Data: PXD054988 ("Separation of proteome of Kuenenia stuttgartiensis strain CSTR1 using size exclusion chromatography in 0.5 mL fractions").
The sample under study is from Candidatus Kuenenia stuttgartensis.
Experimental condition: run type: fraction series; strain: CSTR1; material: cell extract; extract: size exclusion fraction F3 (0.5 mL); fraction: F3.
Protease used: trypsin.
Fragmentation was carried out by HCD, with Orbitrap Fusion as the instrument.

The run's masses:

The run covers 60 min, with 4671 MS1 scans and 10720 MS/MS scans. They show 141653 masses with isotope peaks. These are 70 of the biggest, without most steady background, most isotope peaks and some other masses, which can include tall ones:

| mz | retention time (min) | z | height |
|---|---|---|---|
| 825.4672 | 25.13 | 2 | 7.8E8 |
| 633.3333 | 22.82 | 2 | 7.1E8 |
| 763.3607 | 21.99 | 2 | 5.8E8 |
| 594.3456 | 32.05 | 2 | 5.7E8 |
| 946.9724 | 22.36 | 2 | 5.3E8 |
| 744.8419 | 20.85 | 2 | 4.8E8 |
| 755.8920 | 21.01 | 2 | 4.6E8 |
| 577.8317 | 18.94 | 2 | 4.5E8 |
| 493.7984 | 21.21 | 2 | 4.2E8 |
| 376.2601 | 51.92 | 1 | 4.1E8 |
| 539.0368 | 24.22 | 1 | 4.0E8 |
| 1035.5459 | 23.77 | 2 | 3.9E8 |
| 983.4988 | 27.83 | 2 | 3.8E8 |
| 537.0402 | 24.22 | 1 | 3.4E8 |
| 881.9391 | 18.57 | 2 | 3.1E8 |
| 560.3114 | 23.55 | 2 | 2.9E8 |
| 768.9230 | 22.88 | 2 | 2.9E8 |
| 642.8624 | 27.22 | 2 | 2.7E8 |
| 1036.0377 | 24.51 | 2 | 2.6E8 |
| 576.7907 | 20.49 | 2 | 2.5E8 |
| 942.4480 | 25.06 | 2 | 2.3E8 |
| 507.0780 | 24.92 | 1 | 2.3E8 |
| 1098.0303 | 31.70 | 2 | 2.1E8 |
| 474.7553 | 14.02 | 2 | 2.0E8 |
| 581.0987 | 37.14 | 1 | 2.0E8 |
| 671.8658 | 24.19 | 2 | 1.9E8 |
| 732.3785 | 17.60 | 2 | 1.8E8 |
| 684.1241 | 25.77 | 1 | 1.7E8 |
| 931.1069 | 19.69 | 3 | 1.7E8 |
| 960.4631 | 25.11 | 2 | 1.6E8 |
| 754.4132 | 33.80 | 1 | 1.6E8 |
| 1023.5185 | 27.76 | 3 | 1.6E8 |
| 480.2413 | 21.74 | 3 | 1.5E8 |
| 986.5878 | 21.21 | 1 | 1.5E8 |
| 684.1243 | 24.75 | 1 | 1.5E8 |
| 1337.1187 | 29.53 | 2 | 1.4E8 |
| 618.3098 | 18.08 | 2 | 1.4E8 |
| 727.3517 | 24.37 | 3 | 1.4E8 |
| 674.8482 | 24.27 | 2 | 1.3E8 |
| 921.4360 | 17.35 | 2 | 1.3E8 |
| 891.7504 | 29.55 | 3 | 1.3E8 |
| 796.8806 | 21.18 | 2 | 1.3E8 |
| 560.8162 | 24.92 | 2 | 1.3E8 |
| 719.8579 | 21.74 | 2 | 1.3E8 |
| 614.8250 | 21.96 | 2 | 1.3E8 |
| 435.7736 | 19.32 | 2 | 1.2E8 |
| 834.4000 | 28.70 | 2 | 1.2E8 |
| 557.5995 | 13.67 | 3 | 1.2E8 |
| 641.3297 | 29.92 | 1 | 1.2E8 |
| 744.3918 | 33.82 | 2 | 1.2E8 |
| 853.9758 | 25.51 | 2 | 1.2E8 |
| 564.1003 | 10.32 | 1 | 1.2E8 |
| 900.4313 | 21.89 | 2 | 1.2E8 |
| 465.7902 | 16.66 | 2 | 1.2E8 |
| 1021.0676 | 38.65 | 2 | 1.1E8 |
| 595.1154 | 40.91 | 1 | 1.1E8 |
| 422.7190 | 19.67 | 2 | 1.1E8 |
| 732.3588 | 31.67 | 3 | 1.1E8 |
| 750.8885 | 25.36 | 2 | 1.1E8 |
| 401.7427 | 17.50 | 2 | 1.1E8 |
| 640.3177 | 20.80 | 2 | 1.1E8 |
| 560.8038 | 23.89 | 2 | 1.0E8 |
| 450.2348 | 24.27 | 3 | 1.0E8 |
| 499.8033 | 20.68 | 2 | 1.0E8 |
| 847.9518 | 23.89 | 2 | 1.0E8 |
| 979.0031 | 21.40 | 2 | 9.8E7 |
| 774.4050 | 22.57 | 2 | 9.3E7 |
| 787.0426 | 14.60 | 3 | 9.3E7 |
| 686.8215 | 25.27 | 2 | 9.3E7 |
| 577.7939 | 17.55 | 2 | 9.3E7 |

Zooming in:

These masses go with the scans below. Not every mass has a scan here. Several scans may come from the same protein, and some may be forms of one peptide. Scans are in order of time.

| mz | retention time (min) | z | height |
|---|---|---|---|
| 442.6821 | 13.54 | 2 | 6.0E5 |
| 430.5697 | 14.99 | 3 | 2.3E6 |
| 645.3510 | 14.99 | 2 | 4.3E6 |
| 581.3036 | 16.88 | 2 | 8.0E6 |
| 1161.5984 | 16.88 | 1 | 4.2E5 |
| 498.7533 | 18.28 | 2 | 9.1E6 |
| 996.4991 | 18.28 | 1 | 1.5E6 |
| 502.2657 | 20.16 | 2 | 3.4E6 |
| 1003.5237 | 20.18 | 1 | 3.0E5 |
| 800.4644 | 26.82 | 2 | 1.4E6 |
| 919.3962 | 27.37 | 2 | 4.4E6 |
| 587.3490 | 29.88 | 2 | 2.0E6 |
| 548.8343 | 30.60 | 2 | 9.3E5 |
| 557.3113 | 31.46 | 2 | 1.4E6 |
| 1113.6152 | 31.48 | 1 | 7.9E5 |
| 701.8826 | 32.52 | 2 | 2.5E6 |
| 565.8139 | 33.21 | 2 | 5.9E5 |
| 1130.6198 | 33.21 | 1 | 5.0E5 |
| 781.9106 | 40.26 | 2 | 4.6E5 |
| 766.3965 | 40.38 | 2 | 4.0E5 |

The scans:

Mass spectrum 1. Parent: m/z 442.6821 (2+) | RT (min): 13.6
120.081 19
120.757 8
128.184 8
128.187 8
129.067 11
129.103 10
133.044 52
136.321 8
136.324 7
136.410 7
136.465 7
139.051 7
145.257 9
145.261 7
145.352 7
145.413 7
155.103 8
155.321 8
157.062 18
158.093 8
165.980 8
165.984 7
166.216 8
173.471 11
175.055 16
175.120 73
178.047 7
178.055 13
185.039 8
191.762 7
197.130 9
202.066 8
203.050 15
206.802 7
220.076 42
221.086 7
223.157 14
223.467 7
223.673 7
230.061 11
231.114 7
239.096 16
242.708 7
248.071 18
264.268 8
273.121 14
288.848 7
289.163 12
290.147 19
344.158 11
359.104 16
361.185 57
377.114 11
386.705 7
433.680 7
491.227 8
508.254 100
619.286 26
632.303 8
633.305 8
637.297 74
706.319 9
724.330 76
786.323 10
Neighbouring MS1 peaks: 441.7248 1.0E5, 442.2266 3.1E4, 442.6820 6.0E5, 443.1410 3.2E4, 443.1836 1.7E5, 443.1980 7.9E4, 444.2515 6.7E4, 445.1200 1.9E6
Explained peaks: 175.12 y(1) +R; 290.15 y(2) +D; 361.19 y(3) +A; 508.25 y(4) +F; 637.30 y(5) +E; 724.33 y(6) +S; 248.07 b(2) +C(cam)S; 377.11 b(3) +E; 158.09 y(1)-NH3; 273.12 y(2)-NH3; 344.16 y(3)-NH3; 491.23 y(4)-NH3; 619.29 y(5)-H2O; 706.32 y(6)-H2O; 230.06 b(2)-H2O; 359.10 b(3)-H2O; 133.04 a(1); 220.08 a(2); 433.68 parent-H2O^2; 120.08 immonium F
ID: C(cam)SEFADR - confident

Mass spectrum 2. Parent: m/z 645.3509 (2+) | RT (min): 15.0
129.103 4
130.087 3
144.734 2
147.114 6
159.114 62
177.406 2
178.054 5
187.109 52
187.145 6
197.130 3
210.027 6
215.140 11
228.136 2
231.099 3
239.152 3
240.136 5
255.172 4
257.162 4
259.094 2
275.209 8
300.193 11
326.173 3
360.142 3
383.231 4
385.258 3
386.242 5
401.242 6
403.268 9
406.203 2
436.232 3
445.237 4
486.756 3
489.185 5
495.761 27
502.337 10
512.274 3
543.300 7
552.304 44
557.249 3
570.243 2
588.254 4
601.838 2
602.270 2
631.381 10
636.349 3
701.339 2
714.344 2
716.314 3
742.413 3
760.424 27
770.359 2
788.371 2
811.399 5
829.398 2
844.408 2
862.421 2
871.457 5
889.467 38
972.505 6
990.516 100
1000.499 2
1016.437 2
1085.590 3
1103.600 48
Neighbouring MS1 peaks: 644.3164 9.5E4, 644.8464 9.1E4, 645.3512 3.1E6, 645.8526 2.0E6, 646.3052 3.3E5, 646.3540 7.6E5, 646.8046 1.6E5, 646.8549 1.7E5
Explained peaks: 147.11 y(1) +K; 275.21 y(2) +K; 403.27 y(3) +Q; 502.34 y(4) +V; 631.38 y(5) +E; 760.42 y(6) +E; 889.47 y(7) +E; 445.24 y(7)^2; 990.52 y(8) +T; 495.76 y(8)^2; 1103.60 y(9) +I; 552.30 y(9)^2; 601.84 y(10)^2 +V; 187.11 b(2) +SV; 300.19 b(3) +I; 401.24 b(4) +T; 788.37 b(7) +EEE; 129.10 y(1)-H2O; 130.09 y(1)-NH3; 385.26 y(3)-H2O; 386.24 y(3)-NH3; 742.41 y(6)-H2O; 871.46 y(7)-H2O; 436.23 y(7)-H2O^2; 972.51 y(8)-H2O; 486.76 y(8)-H2O^2; 1085.59 y(9)-H2O; 543.30 y(9)-H2O^2; 383.23 b(4)-H2O; 512.27 b(5)-H2O; 770.36 b(7)-H2O; 159.11 a(2); 636.35 parent-H2O^2; 187.15 int(IT-CO); 197.13 int(IT-H2O); 215.14 int(IT); 228.14 int(VQ); 231.10 int(TE); 257.16 int(QK); 259.09 int(EE); 360.14 int(TEE); 489.19 int(TEEE)
ID: SVITEEEVQKK - confident

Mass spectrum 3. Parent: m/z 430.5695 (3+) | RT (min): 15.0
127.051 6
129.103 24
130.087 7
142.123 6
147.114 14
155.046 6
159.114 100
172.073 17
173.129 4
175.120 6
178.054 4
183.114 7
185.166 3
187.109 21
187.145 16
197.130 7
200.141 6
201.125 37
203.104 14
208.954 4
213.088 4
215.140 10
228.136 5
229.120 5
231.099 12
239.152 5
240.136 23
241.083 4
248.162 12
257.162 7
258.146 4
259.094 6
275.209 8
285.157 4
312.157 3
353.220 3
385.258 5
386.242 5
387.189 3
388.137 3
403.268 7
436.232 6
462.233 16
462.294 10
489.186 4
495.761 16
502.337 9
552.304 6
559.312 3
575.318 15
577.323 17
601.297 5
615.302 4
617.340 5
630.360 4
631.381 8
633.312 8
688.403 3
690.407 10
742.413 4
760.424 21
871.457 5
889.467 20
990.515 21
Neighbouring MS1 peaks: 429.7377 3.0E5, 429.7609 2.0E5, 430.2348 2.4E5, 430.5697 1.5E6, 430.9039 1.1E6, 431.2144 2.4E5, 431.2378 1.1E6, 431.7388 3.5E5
Same neutral mass as scan 2, at another charge and at about the same time. Recurring here: that scan's y(3), y(4), y(5), y(6), y(7), y(8), y(8)^2 and y(9)^2.
Explained peaks: 147.11 y(1) +K; 275.21 y(2) +K; 403.27 y(3) +Q; 502.34 y(4) +V; 631.38 y(5) +E; 760.42 y(6) +E; 889.47 y(7) +E; 990.52 y(8) +T; 495.76 y(8)^2; 552.30 y(9)^2 +I; 187.11 b(2) +SV; 129.10 y(1)-H2O; 130.09 y(1)-NH3; 385.26 y(3)-H2O; 386.24 y(3)-NH3; 742.41 y(6)-H2O; 871.46 y(7)-H2O; 436.23 y(7)-H2O^2; 159.11 a(2); 187.15 int(IT-CO); 197.13 int(IT-H2O); 200.14 int(VQ-CO); 201.13 int(EV-CO); 203.10 int(TE-CO); 213.09 int(TE-H2O); 215.14 int(IT); 228.14 int(VQ); 229.12 int(EV); 231.10 int(TE); 241.08 int(EE-H2O); 257.16 int(QK); 259.09 int(EE); 388.14 int(EEE); 489.19 int(TEEE)
ID: SVITEEEVQKK - confident

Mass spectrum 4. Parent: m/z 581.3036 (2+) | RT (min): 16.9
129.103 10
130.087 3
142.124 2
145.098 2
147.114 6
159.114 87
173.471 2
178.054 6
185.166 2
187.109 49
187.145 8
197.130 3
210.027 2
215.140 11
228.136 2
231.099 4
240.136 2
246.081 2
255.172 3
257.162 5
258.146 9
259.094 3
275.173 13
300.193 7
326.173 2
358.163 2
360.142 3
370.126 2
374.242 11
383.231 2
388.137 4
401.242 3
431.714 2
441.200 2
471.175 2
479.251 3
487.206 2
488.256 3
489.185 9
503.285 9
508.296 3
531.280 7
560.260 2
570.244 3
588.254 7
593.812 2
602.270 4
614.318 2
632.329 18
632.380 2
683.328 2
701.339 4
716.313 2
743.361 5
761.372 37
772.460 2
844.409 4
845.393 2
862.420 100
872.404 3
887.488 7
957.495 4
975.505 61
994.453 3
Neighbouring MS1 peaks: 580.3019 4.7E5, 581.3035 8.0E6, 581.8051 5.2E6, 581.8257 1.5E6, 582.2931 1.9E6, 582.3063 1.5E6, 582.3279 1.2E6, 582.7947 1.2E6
Relative to scan 3, this peptide measures about 128.09 Da lighter. The peaks in common include scan 3's b(2) and y(1). Moved by the same mass: that scan's y(3) to 275.17 (y(2) here), y(4) to 374.24 (y(3) here), y(5) to 503.29 (y(4) here), y(6) to 632.33 (y(5) here), y(7) to 761.37 (y(6) here).
Explained peaks: 147.11 y(1) +K; 275.17 y(2) +Q; 374.24 y(3) +V; 503.29 y(4) +E; 632.33 y(5) +E; 761.37 y(6) +E; 862.42 y(7) +T; 431.71 y(7)^2; 975.51 y(8) +I; 488.26 y(8)^2; 187.11 b(2) +SV; 300.19 b(3) +I; 401.24 b(4) +T; 129.10 y(1)-H2O; 130.09 y(1)-NH3; 257.16 y(2)-H2O; 258.15 y(2)-NH3; 614.32 y(5)-H2O; 743.36 y(6)-H2O; 844.41 y(7)-H2O; 845.39 y(7)-NH3; 957.50 y(8)-H2O; 479.25 y(8)-H2O^2; 383.23 b(4)-H2O; 159.11 a(2); 187.15 int(IT-CO); 197.13 int(IT-H2O); 215.14 int(IT); 228.14 int(VQ); 231.10 int(TE); 259.09 int(EE); 358.16 int(EEV); 360.14 int(TEE); 370.13 int(EEE-H2O); 388.14 int(EEE); 487.21 int(EEEV); 489.19 int(TEEE)
ID: SVITEEEVQK - confident

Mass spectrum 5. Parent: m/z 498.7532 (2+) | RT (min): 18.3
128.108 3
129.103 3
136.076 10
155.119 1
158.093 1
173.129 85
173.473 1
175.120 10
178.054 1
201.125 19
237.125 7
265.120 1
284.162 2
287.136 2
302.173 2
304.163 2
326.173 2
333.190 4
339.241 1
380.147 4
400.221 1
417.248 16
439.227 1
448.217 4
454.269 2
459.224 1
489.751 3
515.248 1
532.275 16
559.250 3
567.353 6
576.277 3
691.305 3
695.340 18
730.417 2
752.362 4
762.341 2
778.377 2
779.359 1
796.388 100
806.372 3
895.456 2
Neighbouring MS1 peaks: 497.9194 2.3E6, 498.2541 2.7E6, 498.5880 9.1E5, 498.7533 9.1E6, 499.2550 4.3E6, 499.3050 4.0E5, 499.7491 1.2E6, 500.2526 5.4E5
Explained peaks: 175.12 y(1) +R; 304.16 y(2) +E; 417.25 y(3) +L; 532.28 y(4) +D; 695.34 y(5) +Y; 796.39 y(6) +T; 895.46 y(7) +V; 201.13 b(2) +TV; 302.17 b(3) +T; 158.09 y(1)-NH3; 287.14 y(2)-NH3; 400.22 y(3)-NH3; 515.25 y(4)-NH3; 778.38 y(6)-H2O; 779.36 y(6)-NH3; 439.23 y(7)-H2O^2; 284.16 b(3)-H2O; 173.13 a(2); 489.75 parent-H2O^2; 237.13 int(TY-CO); 265.12 int(TY); 380.15 int(TYD); 136.08 immonium Y
ID: TVTYDLER - confident

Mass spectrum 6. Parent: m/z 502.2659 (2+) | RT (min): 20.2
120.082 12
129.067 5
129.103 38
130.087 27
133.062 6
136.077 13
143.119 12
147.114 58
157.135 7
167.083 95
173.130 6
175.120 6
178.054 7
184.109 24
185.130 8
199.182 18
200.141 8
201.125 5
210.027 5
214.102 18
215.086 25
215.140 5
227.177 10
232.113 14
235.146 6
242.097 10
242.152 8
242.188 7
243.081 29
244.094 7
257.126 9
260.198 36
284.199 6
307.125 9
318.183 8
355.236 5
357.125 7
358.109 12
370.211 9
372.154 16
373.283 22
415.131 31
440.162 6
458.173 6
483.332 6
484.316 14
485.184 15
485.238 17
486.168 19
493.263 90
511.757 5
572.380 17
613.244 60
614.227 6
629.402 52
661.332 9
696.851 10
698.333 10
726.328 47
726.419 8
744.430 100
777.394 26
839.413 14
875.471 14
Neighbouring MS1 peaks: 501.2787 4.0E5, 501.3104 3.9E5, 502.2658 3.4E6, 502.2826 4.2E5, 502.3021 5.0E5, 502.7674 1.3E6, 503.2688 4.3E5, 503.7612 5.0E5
Explained peaks: 147.11 y(1) +K; 260.20 y(2) +L; 373.28 y(3) +L; 572.38 y(5) +AQ; 629.40 y(6) +G; 744.43 y(7) +D; 875.47 y(8) +M; 129.10 y(1)-H2O; 130.09 y(1)-NH3; 242.19 y(2)-H2O; 483.33 y(4)-H2O; 484.32 y(4)-NH3; 726.42 y(7)-H2O; 242.10 b(2)-H2O; 243.08 b(2)-NH3; 357.13 b(3)-H2O; 358.11 b(3)-NH3; 415.13 b(4)-NH3; 485.18 b(5)-H2O; 486.17 b(5)-NH3; 613.24 b(6)-H2O; 614.23 b(6)-NH3; 726.33 b(7)-H2O; 839.41 b(8)-H2O; 232.11 a(2); 493.26 parent-H2O^2; 129.07 int(GA); 199.18 int(LL-CO); 227.18 int(LL); 242.15 int(QL); 244.09 int(DGA); 257.13 int(GAQ); 355.24 int(QLL); 370.21 int(GAQL); 372.15 int(DGAQ)
ID: QMDGAQLLK - confident

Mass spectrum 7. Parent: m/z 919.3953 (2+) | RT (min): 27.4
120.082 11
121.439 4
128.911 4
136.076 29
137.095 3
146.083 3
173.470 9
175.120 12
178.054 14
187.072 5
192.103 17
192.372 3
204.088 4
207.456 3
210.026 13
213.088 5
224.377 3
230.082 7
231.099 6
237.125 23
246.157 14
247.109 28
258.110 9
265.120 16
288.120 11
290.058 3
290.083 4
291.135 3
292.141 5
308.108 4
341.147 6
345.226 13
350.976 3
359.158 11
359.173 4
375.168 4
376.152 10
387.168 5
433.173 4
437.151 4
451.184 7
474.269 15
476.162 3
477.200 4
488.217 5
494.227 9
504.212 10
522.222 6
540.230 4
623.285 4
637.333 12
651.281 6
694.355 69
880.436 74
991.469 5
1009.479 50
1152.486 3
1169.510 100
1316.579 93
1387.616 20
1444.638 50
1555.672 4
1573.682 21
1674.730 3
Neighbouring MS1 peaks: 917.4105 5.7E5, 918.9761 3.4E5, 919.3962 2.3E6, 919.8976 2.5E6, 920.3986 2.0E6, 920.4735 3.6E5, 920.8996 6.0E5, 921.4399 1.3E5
Explained peaks: 175.12 y(1) +R; 246.16 y(2) +A; 345.23 y(3) +V; 474.27 y(4) +E; 637.33 y(5) +Y; 694.36 y(6) +G; 880.44 y(7) +W; 1009.48 y(8) +E; 1169.51 y(9) +C(cam); 1316.58 y(10) +F; 1387.62 y(11) +A; 1444.64 y(12) +G; 1573.68 y(13) +E; 1674.73 y(14) +T; 265.12 b(2) +YT; 451.18 b(4) +EG; 522.22 b(5) +A; 991.47 y(8)-H2O; 1152.49 y(9)-NH3; 1555.67 y(13)-H2O; 247.11 b(2)-H2O; 376.15 b(3)-H2O; 433.17 b(4)-H2O; 504.21 b(5)-H2O; 651.28 b(6)-H2O; 237.13 a(2); 494.23 a(5); 187.07 int(EG); 213.09 int(TE-H2O); 231.10 int(TE); 258.11 int(EGA); 288.12 int(TEG); 290.08 int(C(cam)E); 308.11 int(FC(cam)); 359.16 int(TEGA); 437.15 int(FC(cam)E); 476.16 int(C(cam)EW); 120.08 immonium F; 136.08 immonium Y
ID: YTEGAFC(cam)EWGYEVAR - confident

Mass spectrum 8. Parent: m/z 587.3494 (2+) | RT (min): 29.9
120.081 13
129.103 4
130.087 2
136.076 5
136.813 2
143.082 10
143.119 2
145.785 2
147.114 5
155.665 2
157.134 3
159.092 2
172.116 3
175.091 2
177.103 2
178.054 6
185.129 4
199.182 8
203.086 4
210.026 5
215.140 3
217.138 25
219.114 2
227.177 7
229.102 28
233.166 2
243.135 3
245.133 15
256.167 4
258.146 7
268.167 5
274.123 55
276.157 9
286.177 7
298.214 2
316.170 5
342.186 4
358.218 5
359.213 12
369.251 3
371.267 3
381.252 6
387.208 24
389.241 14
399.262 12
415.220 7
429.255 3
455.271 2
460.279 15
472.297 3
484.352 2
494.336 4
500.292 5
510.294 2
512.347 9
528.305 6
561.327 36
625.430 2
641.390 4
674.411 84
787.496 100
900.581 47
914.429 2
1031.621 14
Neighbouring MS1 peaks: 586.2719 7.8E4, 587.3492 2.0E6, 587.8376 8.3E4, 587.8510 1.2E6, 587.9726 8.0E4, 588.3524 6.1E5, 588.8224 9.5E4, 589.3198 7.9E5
Explained peaks: 147.11 y(1) +K; 276.16 y(2) +E; 389.24 y(3) +L; 460.28 y(4) +A; 561.33 y(5) +T; 674.41 y(6) +I; 787.50 y(7) +I; 900.58 y(8) +L; 1031.62 y(9) +M; 143.08 b(2) +AA; 274.12 b(3) +M; 387.21 b(4) +L; 500.29 b(5) +I; 129.10 y(1)-H2O; 130.09 y(1)-NH3; 258.15 y(2)-H2O; 359.21 a(4); 472.30 a(5); 157.13 int(AL-CO); 175.09 int(AM-CO); 185.13 int(AL); 199.18 int(LI-CO); 203.09 int(AM); 215.14 int(IT); 217.14 int(ML-CO); 227.18 int(LI); 243.14 int(LE); 245.13 int(ML); 268.17 int(ITA-H2O); 286.18 int(ITA); 316.17 int(AML); 358.22 int(MLI); 399.26 int(IITA); 415.22 int(TALE); 429.26 int(AMLI)
ID: AAMLIITALEK - confident

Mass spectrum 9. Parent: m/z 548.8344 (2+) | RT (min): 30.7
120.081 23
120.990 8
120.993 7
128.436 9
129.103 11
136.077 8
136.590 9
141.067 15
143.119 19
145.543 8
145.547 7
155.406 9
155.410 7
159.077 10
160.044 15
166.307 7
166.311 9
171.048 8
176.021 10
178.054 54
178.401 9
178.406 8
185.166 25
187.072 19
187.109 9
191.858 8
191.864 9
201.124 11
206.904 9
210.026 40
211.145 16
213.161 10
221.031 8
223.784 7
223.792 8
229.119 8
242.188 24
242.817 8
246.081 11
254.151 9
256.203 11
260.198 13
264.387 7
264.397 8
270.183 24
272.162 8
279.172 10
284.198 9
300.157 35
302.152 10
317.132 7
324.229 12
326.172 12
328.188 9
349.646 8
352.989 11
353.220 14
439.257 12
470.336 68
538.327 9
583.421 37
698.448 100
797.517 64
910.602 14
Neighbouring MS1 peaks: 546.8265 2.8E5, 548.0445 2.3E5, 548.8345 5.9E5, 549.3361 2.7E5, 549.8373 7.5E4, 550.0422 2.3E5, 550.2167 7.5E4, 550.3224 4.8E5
Explained peaks: 260.20 y(2) +LK; 470.34 y(4) +PL; 583.42 y(5) +L; 698.45 y(6) +D; 797.52 y(7) +V; 910.60 y(8) +L; 187.07 b(2) +AD; 300.16 b(3) +L; 129.10 y(1)-H2O; 242.19 y(2)-H2O; 159.08 a(2); 272.16 a(3); 324.23 int(LPL); 326.17 int(DLP); 328.19 int(DLV); 439.26 int(DLPL)
ID: ADLVDLPLLK - confident

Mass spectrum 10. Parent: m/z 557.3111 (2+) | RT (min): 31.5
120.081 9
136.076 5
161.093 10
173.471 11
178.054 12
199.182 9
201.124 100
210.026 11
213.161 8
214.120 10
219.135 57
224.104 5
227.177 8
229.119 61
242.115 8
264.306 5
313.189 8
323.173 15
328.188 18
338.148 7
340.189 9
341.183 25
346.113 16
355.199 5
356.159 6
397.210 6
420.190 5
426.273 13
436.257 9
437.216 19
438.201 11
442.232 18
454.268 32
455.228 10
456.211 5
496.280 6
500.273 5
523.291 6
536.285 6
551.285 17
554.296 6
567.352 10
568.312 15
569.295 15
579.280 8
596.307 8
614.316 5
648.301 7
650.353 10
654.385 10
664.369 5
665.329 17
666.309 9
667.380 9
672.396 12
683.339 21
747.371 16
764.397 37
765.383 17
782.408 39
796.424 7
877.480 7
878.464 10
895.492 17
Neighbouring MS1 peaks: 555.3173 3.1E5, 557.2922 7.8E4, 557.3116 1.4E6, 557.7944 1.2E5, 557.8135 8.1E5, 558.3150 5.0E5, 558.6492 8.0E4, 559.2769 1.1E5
Explained peaks: 219.14 y(2) +LS; 672.40 y(7); 229.12 b(2) +DI; 328.19 b(3) +V; 442.23 b(4) +N; 596.31 b(6) +PG; 683.34 b(7) +S; 782.41 b(8) +V; 895.49 b(9) +I; 654.39 y(7)-H2O; 579.28 b(6)-NH3; 665.33 b(7)-H2O; 666.31 b(7)-NH3; 764.40 b(8)-H2O; 765.38 b(8)-NH3; 877.48 b(9)-H2O; 878.46 b(9)-NH3; 201.12 a(2); 568.31 a(6); 199.18 int(IL-CO); 213.16 int(IV); 214.12 int(VN); 224.10 int(PGS-H2O); 227.18 int(IL); 242.12 int(PGS); 341.18 int(PGSV); 356.16 int(NPGS); 454.27 int(PGSVI); 567.35 int(PGSVIL)
ID: DIVNPGSVILS - confident

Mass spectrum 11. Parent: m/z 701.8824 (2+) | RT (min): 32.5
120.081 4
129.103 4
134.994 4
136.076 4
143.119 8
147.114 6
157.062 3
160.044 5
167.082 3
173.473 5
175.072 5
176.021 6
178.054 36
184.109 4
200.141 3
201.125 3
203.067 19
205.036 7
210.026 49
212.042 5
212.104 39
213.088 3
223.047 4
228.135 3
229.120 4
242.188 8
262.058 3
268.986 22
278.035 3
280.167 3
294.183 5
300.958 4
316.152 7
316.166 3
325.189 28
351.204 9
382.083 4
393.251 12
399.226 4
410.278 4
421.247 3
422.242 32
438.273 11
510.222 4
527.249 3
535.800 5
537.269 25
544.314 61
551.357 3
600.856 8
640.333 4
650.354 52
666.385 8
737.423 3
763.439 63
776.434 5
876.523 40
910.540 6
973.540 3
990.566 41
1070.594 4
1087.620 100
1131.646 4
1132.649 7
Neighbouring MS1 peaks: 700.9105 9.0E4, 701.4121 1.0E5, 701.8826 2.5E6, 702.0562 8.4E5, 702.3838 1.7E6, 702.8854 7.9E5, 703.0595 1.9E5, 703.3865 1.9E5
Explained peaks: 147.11 y(1) +K; 294.18 y(2) +F; 351.20 y(3) +G; 422.24 y(4) +A; 537.27 y(5) +D; 650.35 y(6) +L; 763.44 y(7) +L; 876.52 y(8) +L; 990.57 y(9) +N; 1087.62 y(10) +P; 544.31 y(10)^2; 600.86 y(11)^2 +L; 203.07 b(2) +SD; 316.15 b(3) +L; 527.25 b(5) +PN; 640.33 b(6) +L; 129.10 y(1)-H2O; 973.54 y(9)-NH3; 1070.59 y(10)-NH3; 535.80 y(10)-NH3^2; 510.22 b(5)-NH3; 175.07 a(2); 184.11 int(PN-CO); 200.14 int(NL-CO); 201.13 int(DL-CO); 212.10 int(PN); 228.14 int(NL); 229.12 int(DL); 325.19 int(LPN); 438.27 int(LPNL); 551.36 int(PNLLL); 666.39 int(PNLLLD); 120.08 immonium F
ID: SDLPNLLLDAGFK - confident

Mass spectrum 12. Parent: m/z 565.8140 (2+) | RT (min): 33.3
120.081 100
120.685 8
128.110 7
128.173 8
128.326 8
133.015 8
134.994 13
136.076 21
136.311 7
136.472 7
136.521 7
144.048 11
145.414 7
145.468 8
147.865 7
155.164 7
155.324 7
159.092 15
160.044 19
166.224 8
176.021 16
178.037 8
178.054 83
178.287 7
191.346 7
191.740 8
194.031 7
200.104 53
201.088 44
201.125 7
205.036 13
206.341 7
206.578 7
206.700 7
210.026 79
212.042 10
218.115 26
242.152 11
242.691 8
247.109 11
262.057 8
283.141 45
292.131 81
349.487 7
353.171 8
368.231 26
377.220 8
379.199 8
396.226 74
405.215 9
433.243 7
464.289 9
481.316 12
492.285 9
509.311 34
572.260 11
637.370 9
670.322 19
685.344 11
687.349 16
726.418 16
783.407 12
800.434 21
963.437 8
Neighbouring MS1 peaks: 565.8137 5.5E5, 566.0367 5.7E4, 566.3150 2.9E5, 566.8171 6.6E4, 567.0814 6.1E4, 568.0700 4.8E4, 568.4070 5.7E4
Explained peaks: 218.12 y(2) +QA; 726.42 y(7); 292.13 b(3) +SGF; 405.22 b(4) +L; 687.35 b(7) +PAN; 800.43 b(8) +L; 200.10 y(2)-H2O; 201.09 y(2)-NH3; 670.32 b(7)-NH3; 783.41 b(8)-NH3; 377.22 a(4); 283.14 int(PAN); 396.23 int(LPAN); 509.31 int(PANLI); 637.37 int(PANLIQ); 120.08 immonium F
ID: SGFLPANLIQA - confident

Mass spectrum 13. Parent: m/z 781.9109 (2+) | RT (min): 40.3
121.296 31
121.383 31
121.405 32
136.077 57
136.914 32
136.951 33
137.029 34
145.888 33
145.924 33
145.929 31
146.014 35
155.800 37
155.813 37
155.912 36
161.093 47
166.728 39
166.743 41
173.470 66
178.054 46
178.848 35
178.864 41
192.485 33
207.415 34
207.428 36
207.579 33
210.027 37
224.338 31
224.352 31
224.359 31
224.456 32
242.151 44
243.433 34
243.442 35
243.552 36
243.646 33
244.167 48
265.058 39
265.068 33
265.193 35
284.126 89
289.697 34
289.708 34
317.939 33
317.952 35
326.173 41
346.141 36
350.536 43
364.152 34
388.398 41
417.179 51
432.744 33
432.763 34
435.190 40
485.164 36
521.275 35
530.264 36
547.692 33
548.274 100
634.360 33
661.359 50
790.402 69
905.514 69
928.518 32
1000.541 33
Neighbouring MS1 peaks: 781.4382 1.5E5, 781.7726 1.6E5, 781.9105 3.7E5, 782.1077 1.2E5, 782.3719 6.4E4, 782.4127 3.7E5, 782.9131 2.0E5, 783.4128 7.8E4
Explained peaks: 161.09 y(2) +AA; 364.15 b(3) +EAY; 435.19 b(4) +A; 548.27 b(5) +L; 661.36 b(6) +I; 790.40 b(7) +E; 1000.54 b(9) +PL; 346.14 b(3)-H2O; 417.18 b(4)-H2O; 530.26 b(5)-H2O; 136.08 immonium Y
ID: EAYALIEPLMSAIAA - confident

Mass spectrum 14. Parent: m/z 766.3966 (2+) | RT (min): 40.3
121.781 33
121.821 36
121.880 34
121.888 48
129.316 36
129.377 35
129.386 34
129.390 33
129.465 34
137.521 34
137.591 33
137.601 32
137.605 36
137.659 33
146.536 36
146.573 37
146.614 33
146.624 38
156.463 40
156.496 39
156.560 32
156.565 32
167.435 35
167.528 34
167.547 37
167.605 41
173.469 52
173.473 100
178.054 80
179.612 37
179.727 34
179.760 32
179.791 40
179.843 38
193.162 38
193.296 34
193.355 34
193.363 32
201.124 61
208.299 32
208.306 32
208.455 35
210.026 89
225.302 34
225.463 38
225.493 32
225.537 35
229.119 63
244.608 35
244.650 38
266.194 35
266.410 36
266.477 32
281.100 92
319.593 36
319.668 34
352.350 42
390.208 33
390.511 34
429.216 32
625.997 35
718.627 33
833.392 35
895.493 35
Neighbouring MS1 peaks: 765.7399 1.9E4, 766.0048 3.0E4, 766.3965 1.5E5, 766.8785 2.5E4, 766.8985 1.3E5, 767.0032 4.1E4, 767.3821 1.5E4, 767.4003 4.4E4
Explained peaks: 281.10 y(2) +MM; 229.12 b(2) +DI; 895.49 b(9); 201.12 a(2)
ID: DIVNPGSVILSGVMM - tentative

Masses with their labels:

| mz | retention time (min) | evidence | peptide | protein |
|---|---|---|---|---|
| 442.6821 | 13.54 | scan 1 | C(cam)SEFADR | icdA |
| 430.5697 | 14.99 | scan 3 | SVITEEEVQKK | icdA |
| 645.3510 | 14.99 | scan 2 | SVITEEEVQKK | icdA |
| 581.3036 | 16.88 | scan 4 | SVITEEEVQK | icdA |
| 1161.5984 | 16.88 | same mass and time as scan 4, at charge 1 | SVITEEEVQK | icdA |
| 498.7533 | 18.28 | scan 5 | TVTYDLER | icdA |
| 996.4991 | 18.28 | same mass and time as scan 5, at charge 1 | TVTYDLER | icdA |
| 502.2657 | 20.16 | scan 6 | QMDGAQLLK | icdA |
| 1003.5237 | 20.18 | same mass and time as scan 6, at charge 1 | QMDGAQLLK | icdA |
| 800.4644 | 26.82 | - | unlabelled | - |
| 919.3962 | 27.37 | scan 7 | YTEGAFC(cam)EWGYEVAR | icdA |
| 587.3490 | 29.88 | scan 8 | AAMLIITALEK | icdA |
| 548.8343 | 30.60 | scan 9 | ADLVDLPLLK | miaB |
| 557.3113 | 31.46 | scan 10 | DIVNPGSVILS | icdA |
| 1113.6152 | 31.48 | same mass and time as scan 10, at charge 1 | DIVNPGSVILS | icdA |
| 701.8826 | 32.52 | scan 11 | SDLPNLLLDAGFK | gnd |
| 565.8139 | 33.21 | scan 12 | SGFLPANLIQA | gnd |
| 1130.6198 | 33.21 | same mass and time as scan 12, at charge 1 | SGFLPANLIQA | gnd |
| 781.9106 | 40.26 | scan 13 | EAYALIEPLMSAIAA | gnd |
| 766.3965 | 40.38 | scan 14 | DIVNPGSVILSGVMM (only a guess) | icdA, if the peptide is right |

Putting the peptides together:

- Scans 1, 2, 3, 4, 5, 6, 7, 8 and 10: 8 peptides of Isocitrate dehydrogenase [NADP] (icdA, Q1Q2X7, Kuenenia stuttgartiensis). These scans cover residues 241-255, 261-271, 355-365, 378-388 and 394-417 of its 423 residues. Scan 14 may belong here too.
- Scans 11, 12 and 13: 3 peptides of 6-phosphogluconate dehydrogenase, decarboxylating (gnd, Q1PUZ1, Kuenenia stuttgartiensis). These scans cover residues 148-162, 385-397 and 436-446 of its 472 residues.